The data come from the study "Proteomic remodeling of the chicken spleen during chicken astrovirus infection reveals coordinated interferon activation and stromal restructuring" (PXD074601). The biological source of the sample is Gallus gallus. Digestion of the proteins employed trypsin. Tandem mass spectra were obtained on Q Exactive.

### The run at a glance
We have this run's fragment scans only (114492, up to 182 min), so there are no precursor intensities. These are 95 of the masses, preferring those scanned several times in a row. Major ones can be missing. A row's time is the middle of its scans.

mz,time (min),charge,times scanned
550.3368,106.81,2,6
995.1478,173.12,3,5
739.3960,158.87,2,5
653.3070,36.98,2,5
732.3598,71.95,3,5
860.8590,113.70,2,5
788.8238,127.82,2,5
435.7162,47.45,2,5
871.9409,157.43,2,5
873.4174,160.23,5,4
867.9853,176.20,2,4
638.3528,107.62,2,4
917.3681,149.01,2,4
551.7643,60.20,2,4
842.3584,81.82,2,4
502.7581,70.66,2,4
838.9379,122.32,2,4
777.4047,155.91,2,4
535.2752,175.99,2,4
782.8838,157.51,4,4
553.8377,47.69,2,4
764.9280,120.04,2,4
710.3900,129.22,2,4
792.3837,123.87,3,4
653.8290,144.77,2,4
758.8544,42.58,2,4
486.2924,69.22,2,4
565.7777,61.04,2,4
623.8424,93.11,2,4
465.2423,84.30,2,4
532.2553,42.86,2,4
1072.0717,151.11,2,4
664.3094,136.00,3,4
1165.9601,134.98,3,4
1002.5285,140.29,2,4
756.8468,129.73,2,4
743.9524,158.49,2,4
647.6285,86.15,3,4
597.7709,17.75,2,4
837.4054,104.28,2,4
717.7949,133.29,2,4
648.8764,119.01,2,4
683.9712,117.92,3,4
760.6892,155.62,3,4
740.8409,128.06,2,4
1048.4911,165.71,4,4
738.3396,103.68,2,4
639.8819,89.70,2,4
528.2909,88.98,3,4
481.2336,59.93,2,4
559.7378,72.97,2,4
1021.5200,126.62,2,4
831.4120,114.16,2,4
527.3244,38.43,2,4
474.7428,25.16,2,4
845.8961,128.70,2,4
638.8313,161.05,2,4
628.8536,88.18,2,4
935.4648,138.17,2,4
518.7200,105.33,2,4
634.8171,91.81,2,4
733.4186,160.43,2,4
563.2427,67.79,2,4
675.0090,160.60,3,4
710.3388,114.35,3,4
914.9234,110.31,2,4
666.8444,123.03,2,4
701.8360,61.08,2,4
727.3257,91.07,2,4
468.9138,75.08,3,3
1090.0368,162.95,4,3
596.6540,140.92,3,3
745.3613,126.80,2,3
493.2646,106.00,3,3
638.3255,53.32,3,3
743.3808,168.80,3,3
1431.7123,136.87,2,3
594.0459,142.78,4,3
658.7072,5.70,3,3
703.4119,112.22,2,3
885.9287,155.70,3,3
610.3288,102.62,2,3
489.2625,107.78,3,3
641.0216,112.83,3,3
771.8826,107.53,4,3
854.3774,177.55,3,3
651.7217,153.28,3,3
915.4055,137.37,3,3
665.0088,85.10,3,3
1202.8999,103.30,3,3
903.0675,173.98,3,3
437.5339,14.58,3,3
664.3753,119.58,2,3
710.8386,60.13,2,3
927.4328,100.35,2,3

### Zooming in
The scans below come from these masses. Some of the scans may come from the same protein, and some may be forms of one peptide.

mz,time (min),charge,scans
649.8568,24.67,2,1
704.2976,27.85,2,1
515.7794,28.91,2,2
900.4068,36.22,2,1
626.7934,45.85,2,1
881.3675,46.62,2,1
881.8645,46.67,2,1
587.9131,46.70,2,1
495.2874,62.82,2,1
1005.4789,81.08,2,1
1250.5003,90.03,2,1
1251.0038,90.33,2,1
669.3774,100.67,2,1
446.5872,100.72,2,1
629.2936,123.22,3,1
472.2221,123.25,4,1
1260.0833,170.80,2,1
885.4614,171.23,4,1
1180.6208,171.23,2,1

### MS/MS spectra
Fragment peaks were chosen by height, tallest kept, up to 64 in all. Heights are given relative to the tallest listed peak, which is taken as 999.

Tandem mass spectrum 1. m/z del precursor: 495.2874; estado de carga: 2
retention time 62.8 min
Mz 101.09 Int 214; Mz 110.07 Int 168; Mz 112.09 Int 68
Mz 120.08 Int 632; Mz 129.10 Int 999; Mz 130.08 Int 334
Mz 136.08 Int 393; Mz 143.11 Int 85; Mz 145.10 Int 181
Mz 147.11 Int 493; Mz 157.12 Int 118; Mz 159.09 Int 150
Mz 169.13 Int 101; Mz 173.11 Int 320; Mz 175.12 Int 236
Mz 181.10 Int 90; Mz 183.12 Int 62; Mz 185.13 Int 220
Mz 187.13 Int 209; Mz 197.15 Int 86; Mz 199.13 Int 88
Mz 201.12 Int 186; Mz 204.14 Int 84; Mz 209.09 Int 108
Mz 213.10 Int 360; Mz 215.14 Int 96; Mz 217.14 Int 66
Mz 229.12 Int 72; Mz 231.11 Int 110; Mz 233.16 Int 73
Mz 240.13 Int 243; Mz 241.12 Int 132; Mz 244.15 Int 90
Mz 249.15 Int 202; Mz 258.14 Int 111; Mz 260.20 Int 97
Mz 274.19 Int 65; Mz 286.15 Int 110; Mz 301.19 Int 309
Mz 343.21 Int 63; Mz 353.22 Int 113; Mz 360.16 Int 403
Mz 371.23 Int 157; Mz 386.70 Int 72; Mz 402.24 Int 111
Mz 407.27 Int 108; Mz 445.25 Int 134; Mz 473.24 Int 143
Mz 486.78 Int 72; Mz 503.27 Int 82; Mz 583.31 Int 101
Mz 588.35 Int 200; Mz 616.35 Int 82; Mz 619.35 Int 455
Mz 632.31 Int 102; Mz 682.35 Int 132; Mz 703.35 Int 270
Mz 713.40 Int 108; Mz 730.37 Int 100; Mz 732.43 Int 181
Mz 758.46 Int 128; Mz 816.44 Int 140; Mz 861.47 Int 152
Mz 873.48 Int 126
Peak identities: F immonium at 120.08 | y1-H2O at 129.10 | y1 at 147.11 | b2-H2O at 240.13 | b2-NH3 at 241.12 | b2 at 258.14 | y2 at 260.20 | b3-H2O at 353.22 | b3 at 371.23 | y3 at 407.27 | int. IPDF at 473.24 | parent-NH3^2 at 486.78 | b5 at 583.31 | y5 at 619.35 | b6 at 730.37 | y6 at 732.43 | y7 at 861.47
Ranking:
  KEIPDFIK: very high, 99%
Source protein: Raftlin (RFTN1, Q7SZI5)

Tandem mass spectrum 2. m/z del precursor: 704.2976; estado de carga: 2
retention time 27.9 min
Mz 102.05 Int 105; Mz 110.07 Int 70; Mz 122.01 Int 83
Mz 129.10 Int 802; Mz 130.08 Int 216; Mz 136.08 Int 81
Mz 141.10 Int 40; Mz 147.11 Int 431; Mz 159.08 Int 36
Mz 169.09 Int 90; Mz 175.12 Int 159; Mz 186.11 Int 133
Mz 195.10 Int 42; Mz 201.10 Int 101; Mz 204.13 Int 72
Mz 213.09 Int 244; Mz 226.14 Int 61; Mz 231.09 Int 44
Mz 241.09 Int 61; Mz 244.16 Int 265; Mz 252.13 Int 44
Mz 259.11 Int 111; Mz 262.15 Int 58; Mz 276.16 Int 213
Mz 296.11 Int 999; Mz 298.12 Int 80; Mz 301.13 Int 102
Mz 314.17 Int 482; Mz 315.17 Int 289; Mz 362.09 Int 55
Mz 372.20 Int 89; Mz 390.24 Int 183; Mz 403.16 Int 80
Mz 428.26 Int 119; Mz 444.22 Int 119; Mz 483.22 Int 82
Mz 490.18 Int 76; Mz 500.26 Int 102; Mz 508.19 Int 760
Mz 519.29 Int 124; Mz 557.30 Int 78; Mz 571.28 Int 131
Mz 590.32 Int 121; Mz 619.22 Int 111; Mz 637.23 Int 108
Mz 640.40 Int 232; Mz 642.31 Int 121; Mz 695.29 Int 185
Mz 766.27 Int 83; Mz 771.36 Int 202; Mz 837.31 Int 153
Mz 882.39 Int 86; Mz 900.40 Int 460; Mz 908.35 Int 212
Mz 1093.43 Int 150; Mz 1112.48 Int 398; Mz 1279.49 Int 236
Peak identities: y1-H2O at 129.10 | y1 at 147.11 | b3 at 315.17 | b5-NH3 at 483.22 | y4-H2O at 490.18 | y4 at 508.19 | b6 at 571.28 | y5-H2O at 619.22 | y5 at 637.23 | parent-H2O^2 at 695.29 | y6 at 766.27 | b8 at 771.36 | y7 at 837.31 | b9-H2O at 882.39 | b9 at 900.40 | y8 at 908.35 | y10 at 1093.43 | b11 at 1112.48 | y12 at 1279.49
Ranking:
  KGEGQAAEEPDC(+45.99)K: very high, 99%
Source protein: Raftlin (RFTN1, Q7SZI5)

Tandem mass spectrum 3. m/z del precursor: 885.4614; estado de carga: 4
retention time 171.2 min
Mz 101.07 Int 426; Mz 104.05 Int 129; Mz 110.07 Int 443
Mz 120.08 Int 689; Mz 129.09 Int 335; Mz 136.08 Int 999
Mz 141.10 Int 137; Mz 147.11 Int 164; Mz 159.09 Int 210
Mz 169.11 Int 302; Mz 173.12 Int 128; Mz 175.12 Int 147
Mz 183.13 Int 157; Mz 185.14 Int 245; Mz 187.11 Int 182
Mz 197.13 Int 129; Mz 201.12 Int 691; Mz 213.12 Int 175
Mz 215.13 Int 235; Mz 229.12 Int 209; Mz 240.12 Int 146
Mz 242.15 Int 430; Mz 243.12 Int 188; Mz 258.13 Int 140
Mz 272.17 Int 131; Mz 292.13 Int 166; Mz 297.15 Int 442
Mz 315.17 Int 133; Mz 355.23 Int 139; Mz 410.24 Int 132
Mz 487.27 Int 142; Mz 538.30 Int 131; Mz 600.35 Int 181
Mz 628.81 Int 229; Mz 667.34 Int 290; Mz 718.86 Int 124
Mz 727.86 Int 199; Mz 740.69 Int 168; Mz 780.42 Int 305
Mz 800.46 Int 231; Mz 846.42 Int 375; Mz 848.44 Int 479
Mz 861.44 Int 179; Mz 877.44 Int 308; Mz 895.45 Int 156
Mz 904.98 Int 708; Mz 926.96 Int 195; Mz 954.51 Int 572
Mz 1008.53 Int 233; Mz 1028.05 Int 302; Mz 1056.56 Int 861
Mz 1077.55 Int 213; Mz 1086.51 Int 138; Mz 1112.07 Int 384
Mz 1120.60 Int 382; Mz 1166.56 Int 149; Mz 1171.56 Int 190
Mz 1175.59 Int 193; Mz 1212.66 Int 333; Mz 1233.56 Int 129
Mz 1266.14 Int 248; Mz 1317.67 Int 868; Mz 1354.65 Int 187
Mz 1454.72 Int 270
Peak identities: Q immonium at 101.07 | H immonium at 110.07 | F immonium at 120.08 | Y immonium at 136.08 | y1 at 147.11 | b2 at 229.12 | int. QL at 242.15 | int. YQ at 292.13 | int. VLAA at 355.23 | int. LPAQ at 410.24 | int. PAQLQ at 538.30 | int. PAQLQE at 667.34 | y12-H2O^2 at 718.86 | y12^2 at 727.86 | y7 at 846.42 | y15^2 at 848.44 | b8-H2O at 877.44 | b8 at 895.45 | y16^2 at 904.98 | y17^2 at 954.51 | b9 at 1008.53 | y18^2 at 1028.05 | y19^2 at 1056.56 | y20-NH3^2 at 1112.07 | y20^2 at 1120.60 | y22^2 at 1266.14 | y11 at 1317.67 | y12 at 1454.72
Ranking:
  DLPAQLQELYQQGFVLAAVHPFVQPTDEKEK: high, 90%
Source protein: Raftlin (RFTN1, Q7SZI5)

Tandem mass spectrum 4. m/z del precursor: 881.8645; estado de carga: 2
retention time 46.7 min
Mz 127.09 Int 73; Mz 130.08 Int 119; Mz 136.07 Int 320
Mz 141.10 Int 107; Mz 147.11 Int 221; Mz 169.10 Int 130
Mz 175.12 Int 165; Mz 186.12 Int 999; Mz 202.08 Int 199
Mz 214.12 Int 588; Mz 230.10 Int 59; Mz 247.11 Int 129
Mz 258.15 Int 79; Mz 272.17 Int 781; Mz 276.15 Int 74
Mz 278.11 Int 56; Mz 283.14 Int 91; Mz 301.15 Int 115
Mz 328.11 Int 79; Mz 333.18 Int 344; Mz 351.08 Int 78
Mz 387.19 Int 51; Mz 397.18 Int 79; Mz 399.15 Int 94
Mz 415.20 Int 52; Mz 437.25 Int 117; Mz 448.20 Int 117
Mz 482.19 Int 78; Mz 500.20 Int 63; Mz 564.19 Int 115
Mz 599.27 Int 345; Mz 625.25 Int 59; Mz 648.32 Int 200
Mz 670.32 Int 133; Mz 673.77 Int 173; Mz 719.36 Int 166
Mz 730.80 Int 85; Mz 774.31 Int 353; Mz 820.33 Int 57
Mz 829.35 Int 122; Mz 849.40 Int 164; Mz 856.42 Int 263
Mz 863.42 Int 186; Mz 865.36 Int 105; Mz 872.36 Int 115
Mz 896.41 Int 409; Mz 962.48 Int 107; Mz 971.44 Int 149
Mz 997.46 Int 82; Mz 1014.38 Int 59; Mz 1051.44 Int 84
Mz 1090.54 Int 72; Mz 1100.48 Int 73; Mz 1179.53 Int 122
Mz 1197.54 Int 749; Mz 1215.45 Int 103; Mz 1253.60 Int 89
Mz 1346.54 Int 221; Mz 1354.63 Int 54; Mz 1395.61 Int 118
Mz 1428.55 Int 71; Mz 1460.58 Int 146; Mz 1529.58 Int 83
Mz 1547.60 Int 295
Peak identities: y1-NH3 at 130.08 | y1 at 147.11 | a2 at 186.12 | int. SN at 202.08 | b2 at 214.12 | y2-H2O at 258.15 | y2 at 276.15 | b3-H2O at 283.14 | b3 at 301.15 | y3 at 333.18 | int. SNC(+45.99) at 351.08 | int. ASLD at 387.19 | b4-H2O at 397.18 | b4 at 415.20 | y4 at 448.20 | b5 at 564.19 | y11^2 at 599.27 | y6 at 648.32 | y12^2 at 673.77 | y7 at 719.36 | y13^2 at 730.80 | y14^2 at 774.31 | y8 at 856.42 | parent-NH3^2 at 872.36 | y9 at 971.44 | y10 at 1100.48 | y11-H2O at 1179.53 | y11 at 1197.54 | y12 at 1346.54 | b13 at 1428.55 | y13 at 1460.58 | y14-H2O at 1529.58 | y14 at 1547.60
Ranking:
  NVSNC(+45.99)PEDHASLDGEK selected as M+2: very high, 99%
Source protein: Raftlin (RFTN1, Q7SZI5)

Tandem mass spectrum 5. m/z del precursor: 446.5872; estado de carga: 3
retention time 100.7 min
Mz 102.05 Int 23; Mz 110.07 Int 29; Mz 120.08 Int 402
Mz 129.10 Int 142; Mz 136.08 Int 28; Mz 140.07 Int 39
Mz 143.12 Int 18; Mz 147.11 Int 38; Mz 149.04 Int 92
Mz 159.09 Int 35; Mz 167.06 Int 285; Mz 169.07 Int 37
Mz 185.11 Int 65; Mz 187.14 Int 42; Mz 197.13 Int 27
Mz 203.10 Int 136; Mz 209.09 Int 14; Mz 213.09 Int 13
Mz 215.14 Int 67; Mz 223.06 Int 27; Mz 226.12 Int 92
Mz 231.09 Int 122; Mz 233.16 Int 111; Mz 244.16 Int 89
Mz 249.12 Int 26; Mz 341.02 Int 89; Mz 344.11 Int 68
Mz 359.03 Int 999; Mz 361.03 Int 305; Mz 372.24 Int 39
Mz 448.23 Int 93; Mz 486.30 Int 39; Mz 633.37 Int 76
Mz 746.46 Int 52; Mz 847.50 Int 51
Peak identities: F immonium at 120.08 | y1 at 147.11 | a2 at 203.10 | b2-H2O at 213.09 | b2 at 231.09 | y2 at 244.16 | y4 at 486.30 | y5 at 633.37 | y6 at 746.46 | y7 at 847.50
Ranking:
  TEIFTLFNKPK: very high, 99%
Source protein: Raftlin (RFTN1, Q7SZI5)

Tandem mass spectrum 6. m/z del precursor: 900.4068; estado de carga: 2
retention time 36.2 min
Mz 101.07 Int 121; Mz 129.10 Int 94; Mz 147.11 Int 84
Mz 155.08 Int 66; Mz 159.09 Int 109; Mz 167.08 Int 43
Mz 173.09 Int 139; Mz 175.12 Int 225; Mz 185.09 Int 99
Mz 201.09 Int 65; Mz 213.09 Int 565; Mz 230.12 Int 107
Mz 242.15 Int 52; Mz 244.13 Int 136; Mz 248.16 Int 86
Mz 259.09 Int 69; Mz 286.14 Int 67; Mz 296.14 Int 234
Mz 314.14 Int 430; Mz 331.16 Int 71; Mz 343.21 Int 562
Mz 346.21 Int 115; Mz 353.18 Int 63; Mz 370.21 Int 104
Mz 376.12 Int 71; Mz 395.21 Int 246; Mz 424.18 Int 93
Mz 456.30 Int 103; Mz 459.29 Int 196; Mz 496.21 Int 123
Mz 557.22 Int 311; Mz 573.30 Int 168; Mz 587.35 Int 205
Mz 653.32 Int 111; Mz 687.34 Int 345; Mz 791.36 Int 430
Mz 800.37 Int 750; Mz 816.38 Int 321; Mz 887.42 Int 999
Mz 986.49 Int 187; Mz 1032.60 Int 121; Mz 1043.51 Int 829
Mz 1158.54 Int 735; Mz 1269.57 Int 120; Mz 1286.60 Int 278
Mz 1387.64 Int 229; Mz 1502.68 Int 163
Peak identities: Q immonium at 101.07 | a2 at 173.09 | y1 at 175.12 | int. PD-CO at 185.09 | b2 at 201.09 | int. PD at 213.09 | int. PDT at 314.14 | y3 at 343.21 | b5-H2O at 496.21 | int. PDTQN(+0.98) at 557.22 | y5 at 573.30 | y6 at 687.34 | y15-H2O^2 at 791.36 | y15^2 at 800.37 | y7 at 816.38 | y8 at 887.42 | y9 at 986.49 | y10 at 1043.51 | y11 at 1158.54 | y12-NH3 at 1269.57 | y12 at 1286.60 | y13 at 1387.64 | y14 at 1502.68
Ranking:
  EAPDTQN(+0.98)GVAENETPAR: very high, 99%
Source protein: Raftlin (RFTN1, Q7SZI5)

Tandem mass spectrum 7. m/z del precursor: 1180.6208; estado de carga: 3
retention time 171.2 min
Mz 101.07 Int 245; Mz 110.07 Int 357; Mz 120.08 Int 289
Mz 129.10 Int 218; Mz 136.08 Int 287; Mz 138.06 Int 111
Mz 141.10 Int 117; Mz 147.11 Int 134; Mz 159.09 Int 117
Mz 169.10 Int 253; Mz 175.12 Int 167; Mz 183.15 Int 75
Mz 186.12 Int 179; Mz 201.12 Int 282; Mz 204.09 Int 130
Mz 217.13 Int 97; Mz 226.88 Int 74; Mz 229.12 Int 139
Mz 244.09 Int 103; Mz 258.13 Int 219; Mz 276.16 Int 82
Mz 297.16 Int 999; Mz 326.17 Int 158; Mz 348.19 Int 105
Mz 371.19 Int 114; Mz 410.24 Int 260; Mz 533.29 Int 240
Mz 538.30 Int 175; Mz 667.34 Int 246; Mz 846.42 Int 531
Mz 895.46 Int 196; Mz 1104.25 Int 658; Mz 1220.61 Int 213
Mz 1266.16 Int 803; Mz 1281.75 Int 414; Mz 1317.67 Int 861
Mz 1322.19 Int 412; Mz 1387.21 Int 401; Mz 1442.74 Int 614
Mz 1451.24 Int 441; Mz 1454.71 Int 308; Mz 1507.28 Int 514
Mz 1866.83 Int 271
Peak identities: Q immonium at 101.07 | H immonium at 110.07 | F immonium at 120.08 | y1-H2O at 129.10 | Y immonium at 136.08 | int. PA-CO at 141.10 | y1 at 147.11 | int. PA at 169.10 | a2 at 201.12 | b2 at 229.12 | int. PAQ at 297.16 | b3 at 326.17 | int. LQE at 371.19 | int. LPAQ at 410.24 | y4 at 533.29 | int. PAQLQ at 538.30 | int. PAQLQE at 667.34 | y7 at 846.42 | b8 at 895.46 | y29^3 at 1104.25 | y10 at 1220.61 | y22^2 at 1266.16 | y11 at 1317.67 | y24^2 at 1387.21 | y25-NH3^2 at 1442.74 | y25^2 at 1451.24 | y12 at 1454.71
Ranking:
  DLPAQLQELYQQGFVLAAVHPFVQPTDEKEK selected as M+1: high, 90%
Source protein: Raftlin (RFTN1, Q7SZI5)

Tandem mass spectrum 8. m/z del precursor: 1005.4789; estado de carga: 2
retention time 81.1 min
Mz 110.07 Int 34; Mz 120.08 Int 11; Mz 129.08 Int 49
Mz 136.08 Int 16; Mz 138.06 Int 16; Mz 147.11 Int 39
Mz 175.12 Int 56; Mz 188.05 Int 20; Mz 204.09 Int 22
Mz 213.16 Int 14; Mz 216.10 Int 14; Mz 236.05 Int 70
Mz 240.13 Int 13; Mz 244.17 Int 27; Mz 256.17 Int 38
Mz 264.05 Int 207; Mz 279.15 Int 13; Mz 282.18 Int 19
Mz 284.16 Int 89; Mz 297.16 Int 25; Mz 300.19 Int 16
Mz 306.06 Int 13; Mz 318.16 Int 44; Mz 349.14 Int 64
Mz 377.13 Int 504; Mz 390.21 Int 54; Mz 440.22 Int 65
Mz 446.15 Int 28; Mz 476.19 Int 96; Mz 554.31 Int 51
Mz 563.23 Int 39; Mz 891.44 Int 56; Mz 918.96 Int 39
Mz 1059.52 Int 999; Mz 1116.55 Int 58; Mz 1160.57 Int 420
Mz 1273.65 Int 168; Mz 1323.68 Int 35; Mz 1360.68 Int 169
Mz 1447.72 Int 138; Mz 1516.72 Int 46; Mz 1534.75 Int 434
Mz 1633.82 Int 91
Peak identities: y1 at 175.12 | int. LV at 213.16 | int. QS at 216.10 | b2 at 264.05 | int. LVS-H2O at 282.18 | int. LVS at 300.19 | a3 at 349.14 | b3 at 377.13 | y3 at 390.21 | b4 at 476.19 | b5 at 563.23 | y8 at 891.44 | y10 at 1059.52 | y11 at 1160.57 | y12 at 1273.65 | y13 at 1360.68 | y14 at 1447.72 | y15-H2O at 1516.72 | y15 at 1534.75 | y16 at 1633.82
Ranking:
  NC(+45.99)LVSSSLTPASNNSVQSR: high, 90%
Source protein: Raftlin (RFTN1, Q7SZI5)

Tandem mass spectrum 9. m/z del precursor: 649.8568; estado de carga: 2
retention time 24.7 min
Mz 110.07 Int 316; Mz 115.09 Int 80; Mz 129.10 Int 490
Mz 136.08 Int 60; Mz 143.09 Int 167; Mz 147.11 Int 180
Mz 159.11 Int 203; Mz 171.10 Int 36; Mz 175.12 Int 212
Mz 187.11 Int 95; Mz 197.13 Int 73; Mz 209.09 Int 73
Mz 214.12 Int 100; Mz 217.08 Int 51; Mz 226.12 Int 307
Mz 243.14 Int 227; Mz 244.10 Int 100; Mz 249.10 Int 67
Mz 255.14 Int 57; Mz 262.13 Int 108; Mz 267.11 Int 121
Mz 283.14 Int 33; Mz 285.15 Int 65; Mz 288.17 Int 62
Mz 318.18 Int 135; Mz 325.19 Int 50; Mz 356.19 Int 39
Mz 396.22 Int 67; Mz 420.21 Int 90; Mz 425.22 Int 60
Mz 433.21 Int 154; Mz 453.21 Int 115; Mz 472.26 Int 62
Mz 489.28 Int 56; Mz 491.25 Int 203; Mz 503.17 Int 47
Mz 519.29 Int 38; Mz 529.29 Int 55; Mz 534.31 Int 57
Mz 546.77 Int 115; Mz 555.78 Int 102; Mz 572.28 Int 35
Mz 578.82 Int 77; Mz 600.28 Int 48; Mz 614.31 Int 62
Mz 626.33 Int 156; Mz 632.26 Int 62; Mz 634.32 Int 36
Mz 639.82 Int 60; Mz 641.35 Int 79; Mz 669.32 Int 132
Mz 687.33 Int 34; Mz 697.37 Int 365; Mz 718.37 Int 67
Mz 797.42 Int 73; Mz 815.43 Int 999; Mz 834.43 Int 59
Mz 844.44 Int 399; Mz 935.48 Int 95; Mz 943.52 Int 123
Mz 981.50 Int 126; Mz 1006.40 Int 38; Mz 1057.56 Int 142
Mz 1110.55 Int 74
Peak identities: a2 at 115.09 | y1-H2O at 129.10 | b4 at 356.19 | y4 at 420.21 | y9^2 at 472.26 | b11^2 at 519.29 | y10^2 at 529.29 | y11^2 at 578.82 | parent-NH3^2 at 641.35 | y7 at 718.37 | y8-H2O at 797.42 | y8 at 815.43 | y9 at 943.52 | y10 at 1057.56
Ranking:
  AAVNKPGLQSADK: very high, 98%
Source protein: Arf-GAP domain and FG repeat-containing protein 1 (AGFG1, A0A1D5P882)

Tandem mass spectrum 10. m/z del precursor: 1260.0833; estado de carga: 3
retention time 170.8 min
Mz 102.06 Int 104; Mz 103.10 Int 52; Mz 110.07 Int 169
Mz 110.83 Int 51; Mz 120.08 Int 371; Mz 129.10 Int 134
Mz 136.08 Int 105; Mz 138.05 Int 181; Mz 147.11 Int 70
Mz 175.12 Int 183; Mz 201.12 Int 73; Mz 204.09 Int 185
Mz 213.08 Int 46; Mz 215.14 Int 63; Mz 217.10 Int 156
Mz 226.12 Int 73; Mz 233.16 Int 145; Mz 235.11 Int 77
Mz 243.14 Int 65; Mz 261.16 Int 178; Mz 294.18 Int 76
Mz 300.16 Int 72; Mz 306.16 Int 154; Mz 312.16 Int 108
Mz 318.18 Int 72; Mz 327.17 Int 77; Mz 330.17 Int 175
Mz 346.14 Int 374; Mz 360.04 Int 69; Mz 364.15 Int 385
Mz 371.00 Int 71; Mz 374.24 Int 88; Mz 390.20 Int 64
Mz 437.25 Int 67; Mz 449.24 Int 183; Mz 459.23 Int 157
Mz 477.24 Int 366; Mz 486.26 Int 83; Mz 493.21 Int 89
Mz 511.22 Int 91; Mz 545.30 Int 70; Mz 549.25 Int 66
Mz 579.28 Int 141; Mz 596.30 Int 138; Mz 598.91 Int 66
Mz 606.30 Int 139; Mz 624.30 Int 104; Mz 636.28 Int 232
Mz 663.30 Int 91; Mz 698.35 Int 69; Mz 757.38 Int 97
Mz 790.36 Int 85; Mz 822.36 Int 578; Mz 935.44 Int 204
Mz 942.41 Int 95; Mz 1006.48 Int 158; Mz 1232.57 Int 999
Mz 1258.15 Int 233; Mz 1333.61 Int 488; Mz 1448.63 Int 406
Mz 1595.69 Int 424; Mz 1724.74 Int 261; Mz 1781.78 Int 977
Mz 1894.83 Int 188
Peak identities: no assignments
Ranking: not identified

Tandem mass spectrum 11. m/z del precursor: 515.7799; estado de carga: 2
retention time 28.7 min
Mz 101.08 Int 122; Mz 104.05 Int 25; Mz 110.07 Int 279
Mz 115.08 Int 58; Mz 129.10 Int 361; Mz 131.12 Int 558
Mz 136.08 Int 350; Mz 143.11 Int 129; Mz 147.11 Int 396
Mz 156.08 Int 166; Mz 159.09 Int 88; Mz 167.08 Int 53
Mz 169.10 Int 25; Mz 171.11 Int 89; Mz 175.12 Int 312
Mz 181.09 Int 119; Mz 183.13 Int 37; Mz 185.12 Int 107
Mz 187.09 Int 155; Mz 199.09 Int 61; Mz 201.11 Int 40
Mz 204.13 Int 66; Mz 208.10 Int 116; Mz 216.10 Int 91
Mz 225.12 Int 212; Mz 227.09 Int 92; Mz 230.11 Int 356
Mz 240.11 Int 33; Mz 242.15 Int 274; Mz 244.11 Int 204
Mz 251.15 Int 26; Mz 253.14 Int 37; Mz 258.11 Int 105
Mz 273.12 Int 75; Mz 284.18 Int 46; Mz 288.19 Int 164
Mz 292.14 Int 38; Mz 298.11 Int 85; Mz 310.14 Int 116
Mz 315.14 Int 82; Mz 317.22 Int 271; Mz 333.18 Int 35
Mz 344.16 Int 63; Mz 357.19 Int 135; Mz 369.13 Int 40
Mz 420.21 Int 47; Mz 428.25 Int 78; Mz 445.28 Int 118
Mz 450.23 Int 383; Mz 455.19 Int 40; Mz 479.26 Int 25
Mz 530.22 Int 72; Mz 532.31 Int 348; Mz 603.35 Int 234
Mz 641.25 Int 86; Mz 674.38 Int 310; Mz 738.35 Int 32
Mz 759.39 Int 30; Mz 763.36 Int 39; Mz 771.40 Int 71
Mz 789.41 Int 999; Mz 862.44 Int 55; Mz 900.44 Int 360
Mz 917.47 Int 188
Peak identities: y1-H2O at 129.10 | y1 at 147.11 | int. SQ at 216.10 | b2-NH3 at 225.12 | int. AAS at 230.11 | b2 at 242.15 | int. SQG at 273.12 | y3 at 317.22 | int. ASQG at 344.16 | y4-NH3 at 428.25 | y4 at 445.28 | y9-H2O^2 at 450.23 | y5 at 532.31 | y6 at 603.35 | y7 at 674.38 | y8-H2O at 771.40 | y8 at 789.41 | y9-NH3 at 900.44 | y9 at 917.47
Ranking:
  IQDAASQGLK: very high, 99%
Source protein: Raftlin (RFTN1, Q7SZI5)

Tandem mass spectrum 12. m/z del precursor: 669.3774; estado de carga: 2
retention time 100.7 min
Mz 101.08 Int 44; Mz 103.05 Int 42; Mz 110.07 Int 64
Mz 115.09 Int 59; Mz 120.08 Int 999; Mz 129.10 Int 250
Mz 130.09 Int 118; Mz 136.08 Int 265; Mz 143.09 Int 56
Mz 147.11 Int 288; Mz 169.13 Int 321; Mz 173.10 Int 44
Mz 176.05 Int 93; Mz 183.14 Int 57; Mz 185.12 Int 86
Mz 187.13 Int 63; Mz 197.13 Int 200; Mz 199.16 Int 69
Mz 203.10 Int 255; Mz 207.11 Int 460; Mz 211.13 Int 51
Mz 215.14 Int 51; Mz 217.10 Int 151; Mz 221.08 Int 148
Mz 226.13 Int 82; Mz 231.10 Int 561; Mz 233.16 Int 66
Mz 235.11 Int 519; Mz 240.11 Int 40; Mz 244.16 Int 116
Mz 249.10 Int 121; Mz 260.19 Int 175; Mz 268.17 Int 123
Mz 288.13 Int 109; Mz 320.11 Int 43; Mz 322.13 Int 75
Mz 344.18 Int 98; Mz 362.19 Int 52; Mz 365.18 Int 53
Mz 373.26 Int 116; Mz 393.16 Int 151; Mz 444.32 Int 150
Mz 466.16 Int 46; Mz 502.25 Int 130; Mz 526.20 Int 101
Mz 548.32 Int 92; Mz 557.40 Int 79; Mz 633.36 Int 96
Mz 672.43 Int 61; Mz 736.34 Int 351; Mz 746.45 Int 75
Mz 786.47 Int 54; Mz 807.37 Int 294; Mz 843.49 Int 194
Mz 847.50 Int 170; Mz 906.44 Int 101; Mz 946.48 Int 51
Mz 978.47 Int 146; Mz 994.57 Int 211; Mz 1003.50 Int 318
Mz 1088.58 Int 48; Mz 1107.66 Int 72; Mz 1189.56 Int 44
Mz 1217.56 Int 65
Same neutral mass as scan 5, in a different charge state and at about the same time. Shared peaks include scan 5's b2, y1, y6 and y7.
Peak identities: F immonium at 120.08 | y1-NH3 at 130.09 | y1 at 147.11 | a2 at 203.10 | b2 at 231.10 | b3 at 344.18 | y6 at 746.45 | y7 at 847.50 | y8 at 994.57 | y9 at 1107.66
Ranking:
  TEIFTLFNKPK: very high, 99%
Source protein: Raftlin (RFTN1, Q7SZI5)

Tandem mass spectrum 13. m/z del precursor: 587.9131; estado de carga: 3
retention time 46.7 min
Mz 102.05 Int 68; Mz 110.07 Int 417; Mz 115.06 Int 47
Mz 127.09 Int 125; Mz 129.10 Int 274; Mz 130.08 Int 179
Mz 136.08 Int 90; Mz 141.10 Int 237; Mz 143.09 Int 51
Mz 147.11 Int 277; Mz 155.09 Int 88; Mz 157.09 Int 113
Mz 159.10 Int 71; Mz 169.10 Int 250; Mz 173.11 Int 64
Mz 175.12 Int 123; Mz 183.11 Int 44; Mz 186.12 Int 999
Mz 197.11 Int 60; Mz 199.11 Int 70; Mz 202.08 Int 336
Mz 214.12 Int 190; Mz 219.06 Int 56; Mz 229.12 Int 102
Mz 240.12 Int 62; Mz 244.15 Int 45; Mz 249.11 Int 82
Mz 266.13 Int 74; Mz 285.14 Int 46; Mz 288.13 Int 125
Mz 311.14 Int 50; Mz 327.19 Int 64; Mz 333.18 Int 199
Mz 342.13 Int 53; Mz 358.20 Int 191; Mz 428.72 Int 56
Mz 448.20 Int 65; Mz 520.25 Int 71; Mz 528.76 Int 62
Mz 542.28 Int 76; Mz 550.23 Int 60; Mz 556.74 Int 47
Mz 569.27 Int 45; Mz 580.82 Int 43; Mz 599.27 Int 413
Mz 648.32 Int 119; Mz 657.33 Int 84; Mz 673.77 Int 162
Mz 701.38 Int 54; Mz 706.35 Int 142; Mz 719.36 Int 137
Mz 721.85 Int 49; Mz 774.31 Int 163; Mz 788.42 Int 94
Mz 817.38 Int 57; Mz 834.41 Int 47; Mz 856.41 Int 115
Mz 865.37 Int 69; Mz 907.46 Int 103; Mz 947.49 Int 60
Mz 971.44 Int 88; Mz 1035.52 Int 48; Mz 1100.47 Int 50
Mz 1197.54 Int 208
Peak identities: H immonium at 110.07 | y1-NH3 at 130.08 | y1 at 147.11 | a2 at 186.12 | b2 at 214.12 | int. LD at 229.12 | y3 at 333.18 | int. PED at 342.13 | y8^2 at 428.72 | y4 at 448.20 | int. PEDHA at 550.23 | y11^2 at 599.27 | y6 at 648.32 | y12^2 at 673.77 | y7 at 719.36 | y14^2 at 774.31 | y8 at 856.41 | y9 at 971.44 | y10 at 1100.47 | y11 at 1197.54
Ranking:
  NVSNC(+45.99)PEDHASLDGEK selected as M+1: very high, 99%
Source protein: Raftlin (RFTN1, Q7SZI5)

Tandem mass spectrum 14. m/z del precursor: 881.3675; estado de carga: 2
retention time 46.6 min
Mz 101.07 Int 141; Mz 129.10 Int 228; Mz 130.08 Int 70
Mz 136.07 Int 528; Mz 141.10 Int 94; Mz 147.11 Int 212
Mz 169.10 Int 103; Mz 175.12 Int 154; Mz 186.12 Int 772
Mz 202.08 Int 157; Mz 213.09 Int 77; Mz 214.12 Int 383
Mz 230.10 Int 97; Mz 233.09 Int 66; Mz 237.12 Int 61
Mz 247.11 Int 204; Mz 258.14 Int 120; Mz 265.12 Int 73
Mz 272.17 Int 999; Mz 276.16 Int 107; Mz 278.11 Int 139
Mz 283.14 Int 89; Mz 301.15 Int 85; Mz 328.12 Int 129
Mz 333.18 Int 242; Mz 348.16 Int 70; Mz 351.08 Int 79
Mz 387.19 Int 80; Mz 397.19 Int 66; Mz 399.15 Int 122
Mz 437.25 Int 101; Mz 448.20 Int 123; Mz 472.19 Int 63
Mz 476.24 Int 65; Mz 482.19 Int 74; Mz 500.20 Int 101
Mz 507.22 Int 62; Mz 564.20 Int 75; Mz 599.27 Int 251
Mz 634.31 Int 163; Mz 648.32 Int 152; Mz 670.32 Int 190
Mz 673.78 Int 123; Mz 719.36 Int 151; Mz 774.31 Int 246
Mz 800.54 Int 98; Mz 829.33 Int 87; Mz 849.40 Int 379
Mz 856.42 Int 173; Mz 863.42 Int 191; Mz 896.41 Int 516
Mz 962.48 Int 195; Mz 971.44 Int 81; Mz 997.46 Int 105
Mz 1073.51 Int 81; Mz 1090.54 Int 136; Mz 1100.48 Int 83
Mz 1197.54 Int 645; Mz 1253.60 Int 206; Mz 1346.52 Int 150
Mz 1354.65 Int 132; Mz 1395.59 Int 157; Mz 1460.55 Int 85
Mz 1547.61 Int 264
Peak identities: y1-H2O at 129.10 | y1 at 147.11 | a2 at 186.12 | int. SN at 202.08 | b2 at 214.12 | y2-H2O at 258.14 | y2 at 276.16 | b3-H2O at 283.14 | b3 at 301.15 | y3 at 333.18 | int. SNC(+45.99) at 351.08 | b4-H2O at 397.19 | y4 at 448.20 | b5 at 564.20 | y11^2 at 599.27 | y6 at 648.32 | y12^2 at 673.78 | y7 at 719.36 | y14^2 at 774.31 | y8 at 856.42 | y9 at 971.44 | y10 at 1100.48 | y11 at 1197.54 | y12 at 1346.52 | y14 at 1547.61
Ranking:
  NVSNC(+45.99)PEDHASLDGEK selected as M+1: very high, 99%
Source protein: Raftlin (RFTN1, Q7SZI5)

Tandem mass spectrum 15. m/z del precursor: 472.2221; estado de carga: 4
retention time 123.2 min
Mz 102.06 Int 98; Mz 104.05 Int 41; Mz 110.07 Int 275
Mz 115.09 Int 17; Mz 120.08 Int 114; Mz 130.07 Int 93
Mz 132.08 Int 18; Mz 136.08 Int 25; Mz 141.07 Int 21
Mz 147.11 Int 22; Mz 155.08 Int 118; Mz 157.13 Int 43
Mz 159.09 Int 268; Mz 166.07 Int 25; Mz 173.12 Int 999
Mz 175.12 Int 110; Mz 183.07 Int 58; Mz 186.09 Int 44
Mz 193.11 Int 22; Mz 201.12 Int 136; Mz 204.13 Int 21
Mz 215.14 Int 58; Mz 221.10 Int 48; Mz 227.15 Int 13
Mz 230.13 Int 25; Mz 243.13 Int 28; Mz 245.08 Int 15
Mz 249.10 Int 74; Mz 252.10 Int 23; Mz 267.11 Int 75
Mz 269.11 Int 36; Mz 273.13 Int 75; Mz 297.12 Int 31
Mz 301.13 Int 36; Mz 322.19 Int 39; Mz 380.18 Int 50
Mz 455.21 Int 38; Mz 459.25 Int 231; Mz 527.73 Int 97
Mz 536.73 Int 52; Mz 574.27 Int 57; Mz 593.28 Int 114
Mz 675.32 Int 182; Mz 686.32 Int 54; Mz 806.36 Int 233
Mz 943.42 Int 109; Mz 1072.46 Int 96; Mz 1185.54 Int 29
Peak identities: E immonium at 102.06 | M immonium at 104.05 | H immonium at 110.07 | F immonium at 120.08 | W immonium at 159.09 | y1 at 175.12 | int. AN at 186.09 | int. LE-CO at 215.14 | y3^2 at 230.13 | int. LE at 243.13 | int. EH-H2O at 249.10 | int. EH at 267.11 | int. HM at 269.11 | int. NW-CO at 273.13 | int. NW at 301.13 | y2 at 322.19 | y3 at 459.25 | y8-H2O^2 at 527.73 | y8^2 at 536.73 | y4 at 574.27 | y9^2 at 593.28 | y5 at 675.32 | y10^2 at 686.32 | y6 at 806.36 | y7 at 943.42 | y8 at 1072.46 | y9 at 1185.54
Ranking:
  SLEANWLEHMTDHFR: very high, 99%
Source protein: Raftlin (RFTN1, Q7SZI5)

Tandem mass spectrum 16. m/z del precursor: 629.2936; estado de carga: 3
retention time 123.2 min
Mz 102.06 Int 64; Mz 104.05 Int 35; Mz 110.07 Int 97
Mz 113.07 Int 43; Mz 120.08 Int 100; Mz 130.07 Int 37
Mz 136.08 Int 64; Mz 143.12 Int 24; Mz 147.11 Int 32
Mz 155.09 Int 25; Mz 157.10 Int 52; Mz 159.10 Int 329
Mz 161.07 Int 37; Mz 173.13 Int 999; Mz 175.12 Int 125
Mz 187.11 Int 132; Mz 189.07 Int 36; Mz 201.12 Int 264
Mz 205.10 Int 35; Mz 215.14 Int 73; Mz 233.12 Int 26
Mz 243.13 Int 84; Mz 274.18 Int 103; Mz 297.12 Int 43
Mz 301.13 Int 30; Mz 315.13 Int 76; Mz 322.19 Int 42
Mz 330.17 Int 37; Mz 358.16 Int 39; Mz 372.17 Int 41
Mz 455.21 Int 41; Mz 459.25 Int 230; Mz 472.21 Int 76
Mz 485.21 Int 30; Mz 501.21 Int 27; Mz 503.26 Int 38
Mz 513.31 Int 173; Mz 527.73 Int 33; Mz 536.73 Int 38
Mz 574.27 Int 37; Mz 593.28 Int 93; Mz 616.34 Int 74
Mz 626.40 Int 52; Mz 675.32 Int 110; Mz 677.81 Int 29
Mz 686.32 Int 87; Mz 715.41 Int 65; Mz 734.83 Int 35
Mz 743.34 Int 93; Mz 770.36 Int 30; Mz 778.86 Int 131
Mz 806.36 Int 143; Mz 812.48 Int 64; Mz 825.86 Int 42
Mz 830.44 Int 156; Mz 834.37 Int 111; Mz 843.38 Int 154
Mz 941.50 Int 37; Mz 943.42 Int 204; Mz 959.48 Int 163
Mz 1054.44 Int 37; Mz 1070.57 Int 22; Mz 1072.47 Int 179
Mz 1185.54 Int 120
The same neutral mass as scan 15, in a different charge state and at about the same time. Shared peaks include scan 15's y5, y6, y7, y8, y8^2, y9, y9^2 and y10^2.
Peak identities: E immonium at 102.06 | M immonium at 104.05 | H immonium at 110.07 | F immonium at 120.08 | a2 at 173.13 | y1 at 175.12 | int. LE-CO at 215.14 | int. LE at 243.13 | int. EAN-H2O at 297.12 | int. NW at 301.13 | int. EAN at 315.13 | y2 at 322.19 | b3 at 330.17 | int. ANW at 372.17 | y3 at 459.25 | y7^2 at 472.21 | int. EANW at 501.21 | y8-H2O^2 at 527.73 | y8^2 at 536.73 | y4 at 574.27 | y9^2 at 593.28 | y5 at 675.32 | y10-NH3^2 at 677.81 | y10^2 at 686.32 | y11-NH3^2 at 734.83 | y11^2 at 743.34 | y12^2 at 778.86 | y6 at 806.36 | y13-H2O^2 at 834.37 | y13^2 at 843.38 | y7 at 943.42 | y8 at 1072.47 | y9 at 1185.54
Ranking:
  SLEANWLEHMTDHFR: very high, 99%
Source protein: Raftlin (RFTN1, Q7SZI5)

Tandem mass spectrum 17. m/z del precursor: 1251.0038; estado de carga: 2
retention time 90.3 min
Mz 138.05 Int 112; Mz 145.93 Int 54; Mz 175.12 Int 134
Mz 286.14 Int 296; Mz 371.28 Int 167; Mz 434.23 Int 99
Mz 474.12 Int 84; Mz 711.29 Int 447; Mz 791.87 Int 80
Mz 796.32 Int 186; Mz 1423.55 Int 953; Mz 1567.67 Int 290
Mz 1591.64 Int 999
Peak identities: y1 at 175.12 | b3 at 286.14 | y4 at 434.23 | y6 at 711.29 | y15^2 at 796.32 | y13 at 1423.55 | y15 at 1591.64
Ranking:
  IDGIN(+0.98)GC(+45.99)STPAPGEENADQC(+45.99)ATSR selected as M+2: high, 85%
Source protein: Raftlin (RFTN1, Q7SZI5)

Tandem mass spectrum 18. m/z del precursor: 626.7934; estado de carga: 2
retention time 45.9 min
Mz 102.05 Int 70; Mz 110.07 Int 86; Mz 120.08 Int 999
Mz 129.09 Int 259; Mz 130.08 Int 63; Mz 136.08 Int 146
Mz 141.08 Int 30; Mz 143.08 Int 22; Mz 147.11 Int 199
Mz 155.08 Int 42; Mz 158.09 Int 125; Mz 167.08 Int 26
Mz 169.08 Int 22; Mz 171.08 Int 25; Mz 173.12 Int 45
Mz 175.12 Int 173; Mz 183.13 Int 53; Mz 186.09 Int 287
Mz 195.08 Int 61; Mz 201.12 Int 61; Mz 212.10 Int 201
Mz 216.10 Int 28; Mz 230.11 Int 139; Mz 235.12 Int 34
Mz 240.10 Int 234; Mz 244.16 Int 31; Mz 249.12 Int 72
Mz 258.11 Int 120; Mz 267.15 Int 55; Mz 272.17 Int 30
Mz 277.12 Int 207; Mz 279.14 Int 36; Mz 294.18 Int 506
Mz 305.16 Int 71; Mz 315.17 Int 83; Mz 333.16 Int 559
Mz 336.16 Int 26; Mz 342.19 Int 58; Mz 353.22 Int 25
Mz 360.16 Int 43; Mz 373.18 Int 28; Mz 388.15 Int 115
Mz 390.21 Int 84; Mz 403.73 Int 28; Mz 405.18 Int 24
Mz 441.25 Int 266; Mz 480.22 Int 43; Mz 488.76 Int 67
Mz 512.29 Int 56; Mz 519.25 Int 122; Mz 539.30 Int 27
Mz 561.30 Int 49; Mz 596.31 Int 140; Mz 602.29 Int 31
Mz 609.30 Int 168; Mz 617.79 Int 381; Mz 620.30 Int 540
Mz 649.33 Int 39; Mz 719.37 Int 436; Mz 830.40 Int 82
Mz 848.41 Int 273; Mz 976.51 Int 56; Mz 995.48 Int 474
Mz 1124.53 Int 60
Peak identities: F immonium at 120.08 | y1-NH3 at 158.09 | y1 at 175.12 | int. VT at 201.12 | int. NT at 216.10 | a2 at 230.11 | b2-H2O at 240.10 | b2 at 258.11 | y3-NH3 at 373.18 | b3-NH3 at 388.15 | y3 at 390.21 | b3 at 405.18 | y4 at 519.25 | y5-H2O at 602.29 | parent-H2O^2 at 617.79 | y5 at 620.30 | y6 at 719.37 | y7-H2O at 830.40 | y7 at 848.41 | y8 at 995.48 | y9 at 1124.53
Ranking:
  QEFEVTENTR: very high, 99%
Source protein: Raftlin (RFTN1, Q7SZI5)

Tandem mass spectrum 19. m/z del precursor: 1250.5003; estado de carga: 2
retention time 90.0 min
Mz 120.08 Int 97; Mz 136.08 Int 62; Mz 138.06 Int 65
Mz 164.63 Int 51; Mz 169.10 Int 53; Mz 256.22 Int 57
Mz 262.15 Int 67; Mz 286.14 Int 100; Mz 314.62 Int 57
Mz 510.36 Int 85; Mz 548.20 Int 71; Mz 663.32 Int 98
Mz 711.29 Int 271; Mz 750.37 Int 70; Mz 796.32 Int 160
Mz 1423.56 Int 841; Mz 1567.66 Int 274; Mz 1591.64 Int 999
Peak identities: int. PA at 169.10 | y2 at 262.15 | b3 at 286.14 | y6 at 711.29 | y15^2 at 796.32 | y13 at 1423.56 | y15 at 1591.64
Ranking:
  IDGIN(+0.98)GC(+45.99)STPAPGEENADQC(+45.99)ATSR selected as M+1: low, 60%
Source protein: Raftlin (RFTN1, Q7SZI5), if the peptide is right

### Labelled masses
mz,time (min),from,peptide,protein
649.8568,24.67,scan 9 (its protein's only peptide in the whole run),AAVNKPGLQSADK,AGFG1 (rests on one peptide)
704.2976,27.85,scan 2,KGEGQAAEEPDC(+45.99)K,RFTN1
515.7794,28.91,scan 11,IQDAASQGLK,RFTN1
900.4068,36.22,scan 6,EAPDTQN(+0.98)GVAENETPAR,RFTN1
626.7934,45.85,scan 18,QEFEVTENTR,RFTN1
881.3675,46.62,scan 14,NVSNC(+45.99)PEDHASLDGEK selected as M+1,RFTN1
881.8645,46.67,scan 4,NVSNC(+45.99)PEDHASLDGEK selected as M+2,RFTN1
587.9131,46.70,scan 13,NVSNC(+45.99)PEDHASLDGEK selected as M+1,RFTN1
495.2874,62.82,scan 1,KEIPDFIK,RFTN1
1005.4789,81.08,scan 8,NC(+45.99)LVSSSLTPASNNSVQSR,RFTN1
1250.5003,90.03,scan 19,IDGIN(+0.98)GC(+45.99)STPAPGEENADQC(+45.99)ATSR selected as M+1 (uncertain),"RFTN1, if the peptide is right"
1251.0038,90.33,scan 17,IDGIN(+0.98)GC(+45.99)STPAPGEENADQC(+45.99)ATSR selected as M+2,RFTN1
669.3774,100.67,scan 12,TEIFTLFNKPK,RFTN1
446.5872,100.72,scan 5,TEIFTLFNKPK,RFTN1
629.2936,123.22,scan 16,SLEANWLEHMTDHFR,RFTN1
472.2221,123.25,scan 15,SLEANWLEHMTDHFR,RFTN1
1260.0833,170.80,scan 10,unknown,-
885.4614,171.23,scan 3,DLPAQLQELYQQGFVLAAVHPFVQPTDEKEK,RFTN1
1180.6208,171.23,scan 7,DLPAQLQELYQQGFVLAAVHPFVQPTDEKEK selected as M+1,RFTN1

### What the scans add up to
- Scans 1, 2, 3, 4, 5, 6, 7, 8, 11, 12, 13, 14, 15, 16, 17 and 18: 11 peptides of Raftlin (RFTN1, Q7SZI5). These scans cover residues 64-94, 139-146, 148-157, 170-188, 192-231, 235-247, 263-279, 288-298, 324-338 and 489-498 of its 602 residues. Scan 19 may belong here too.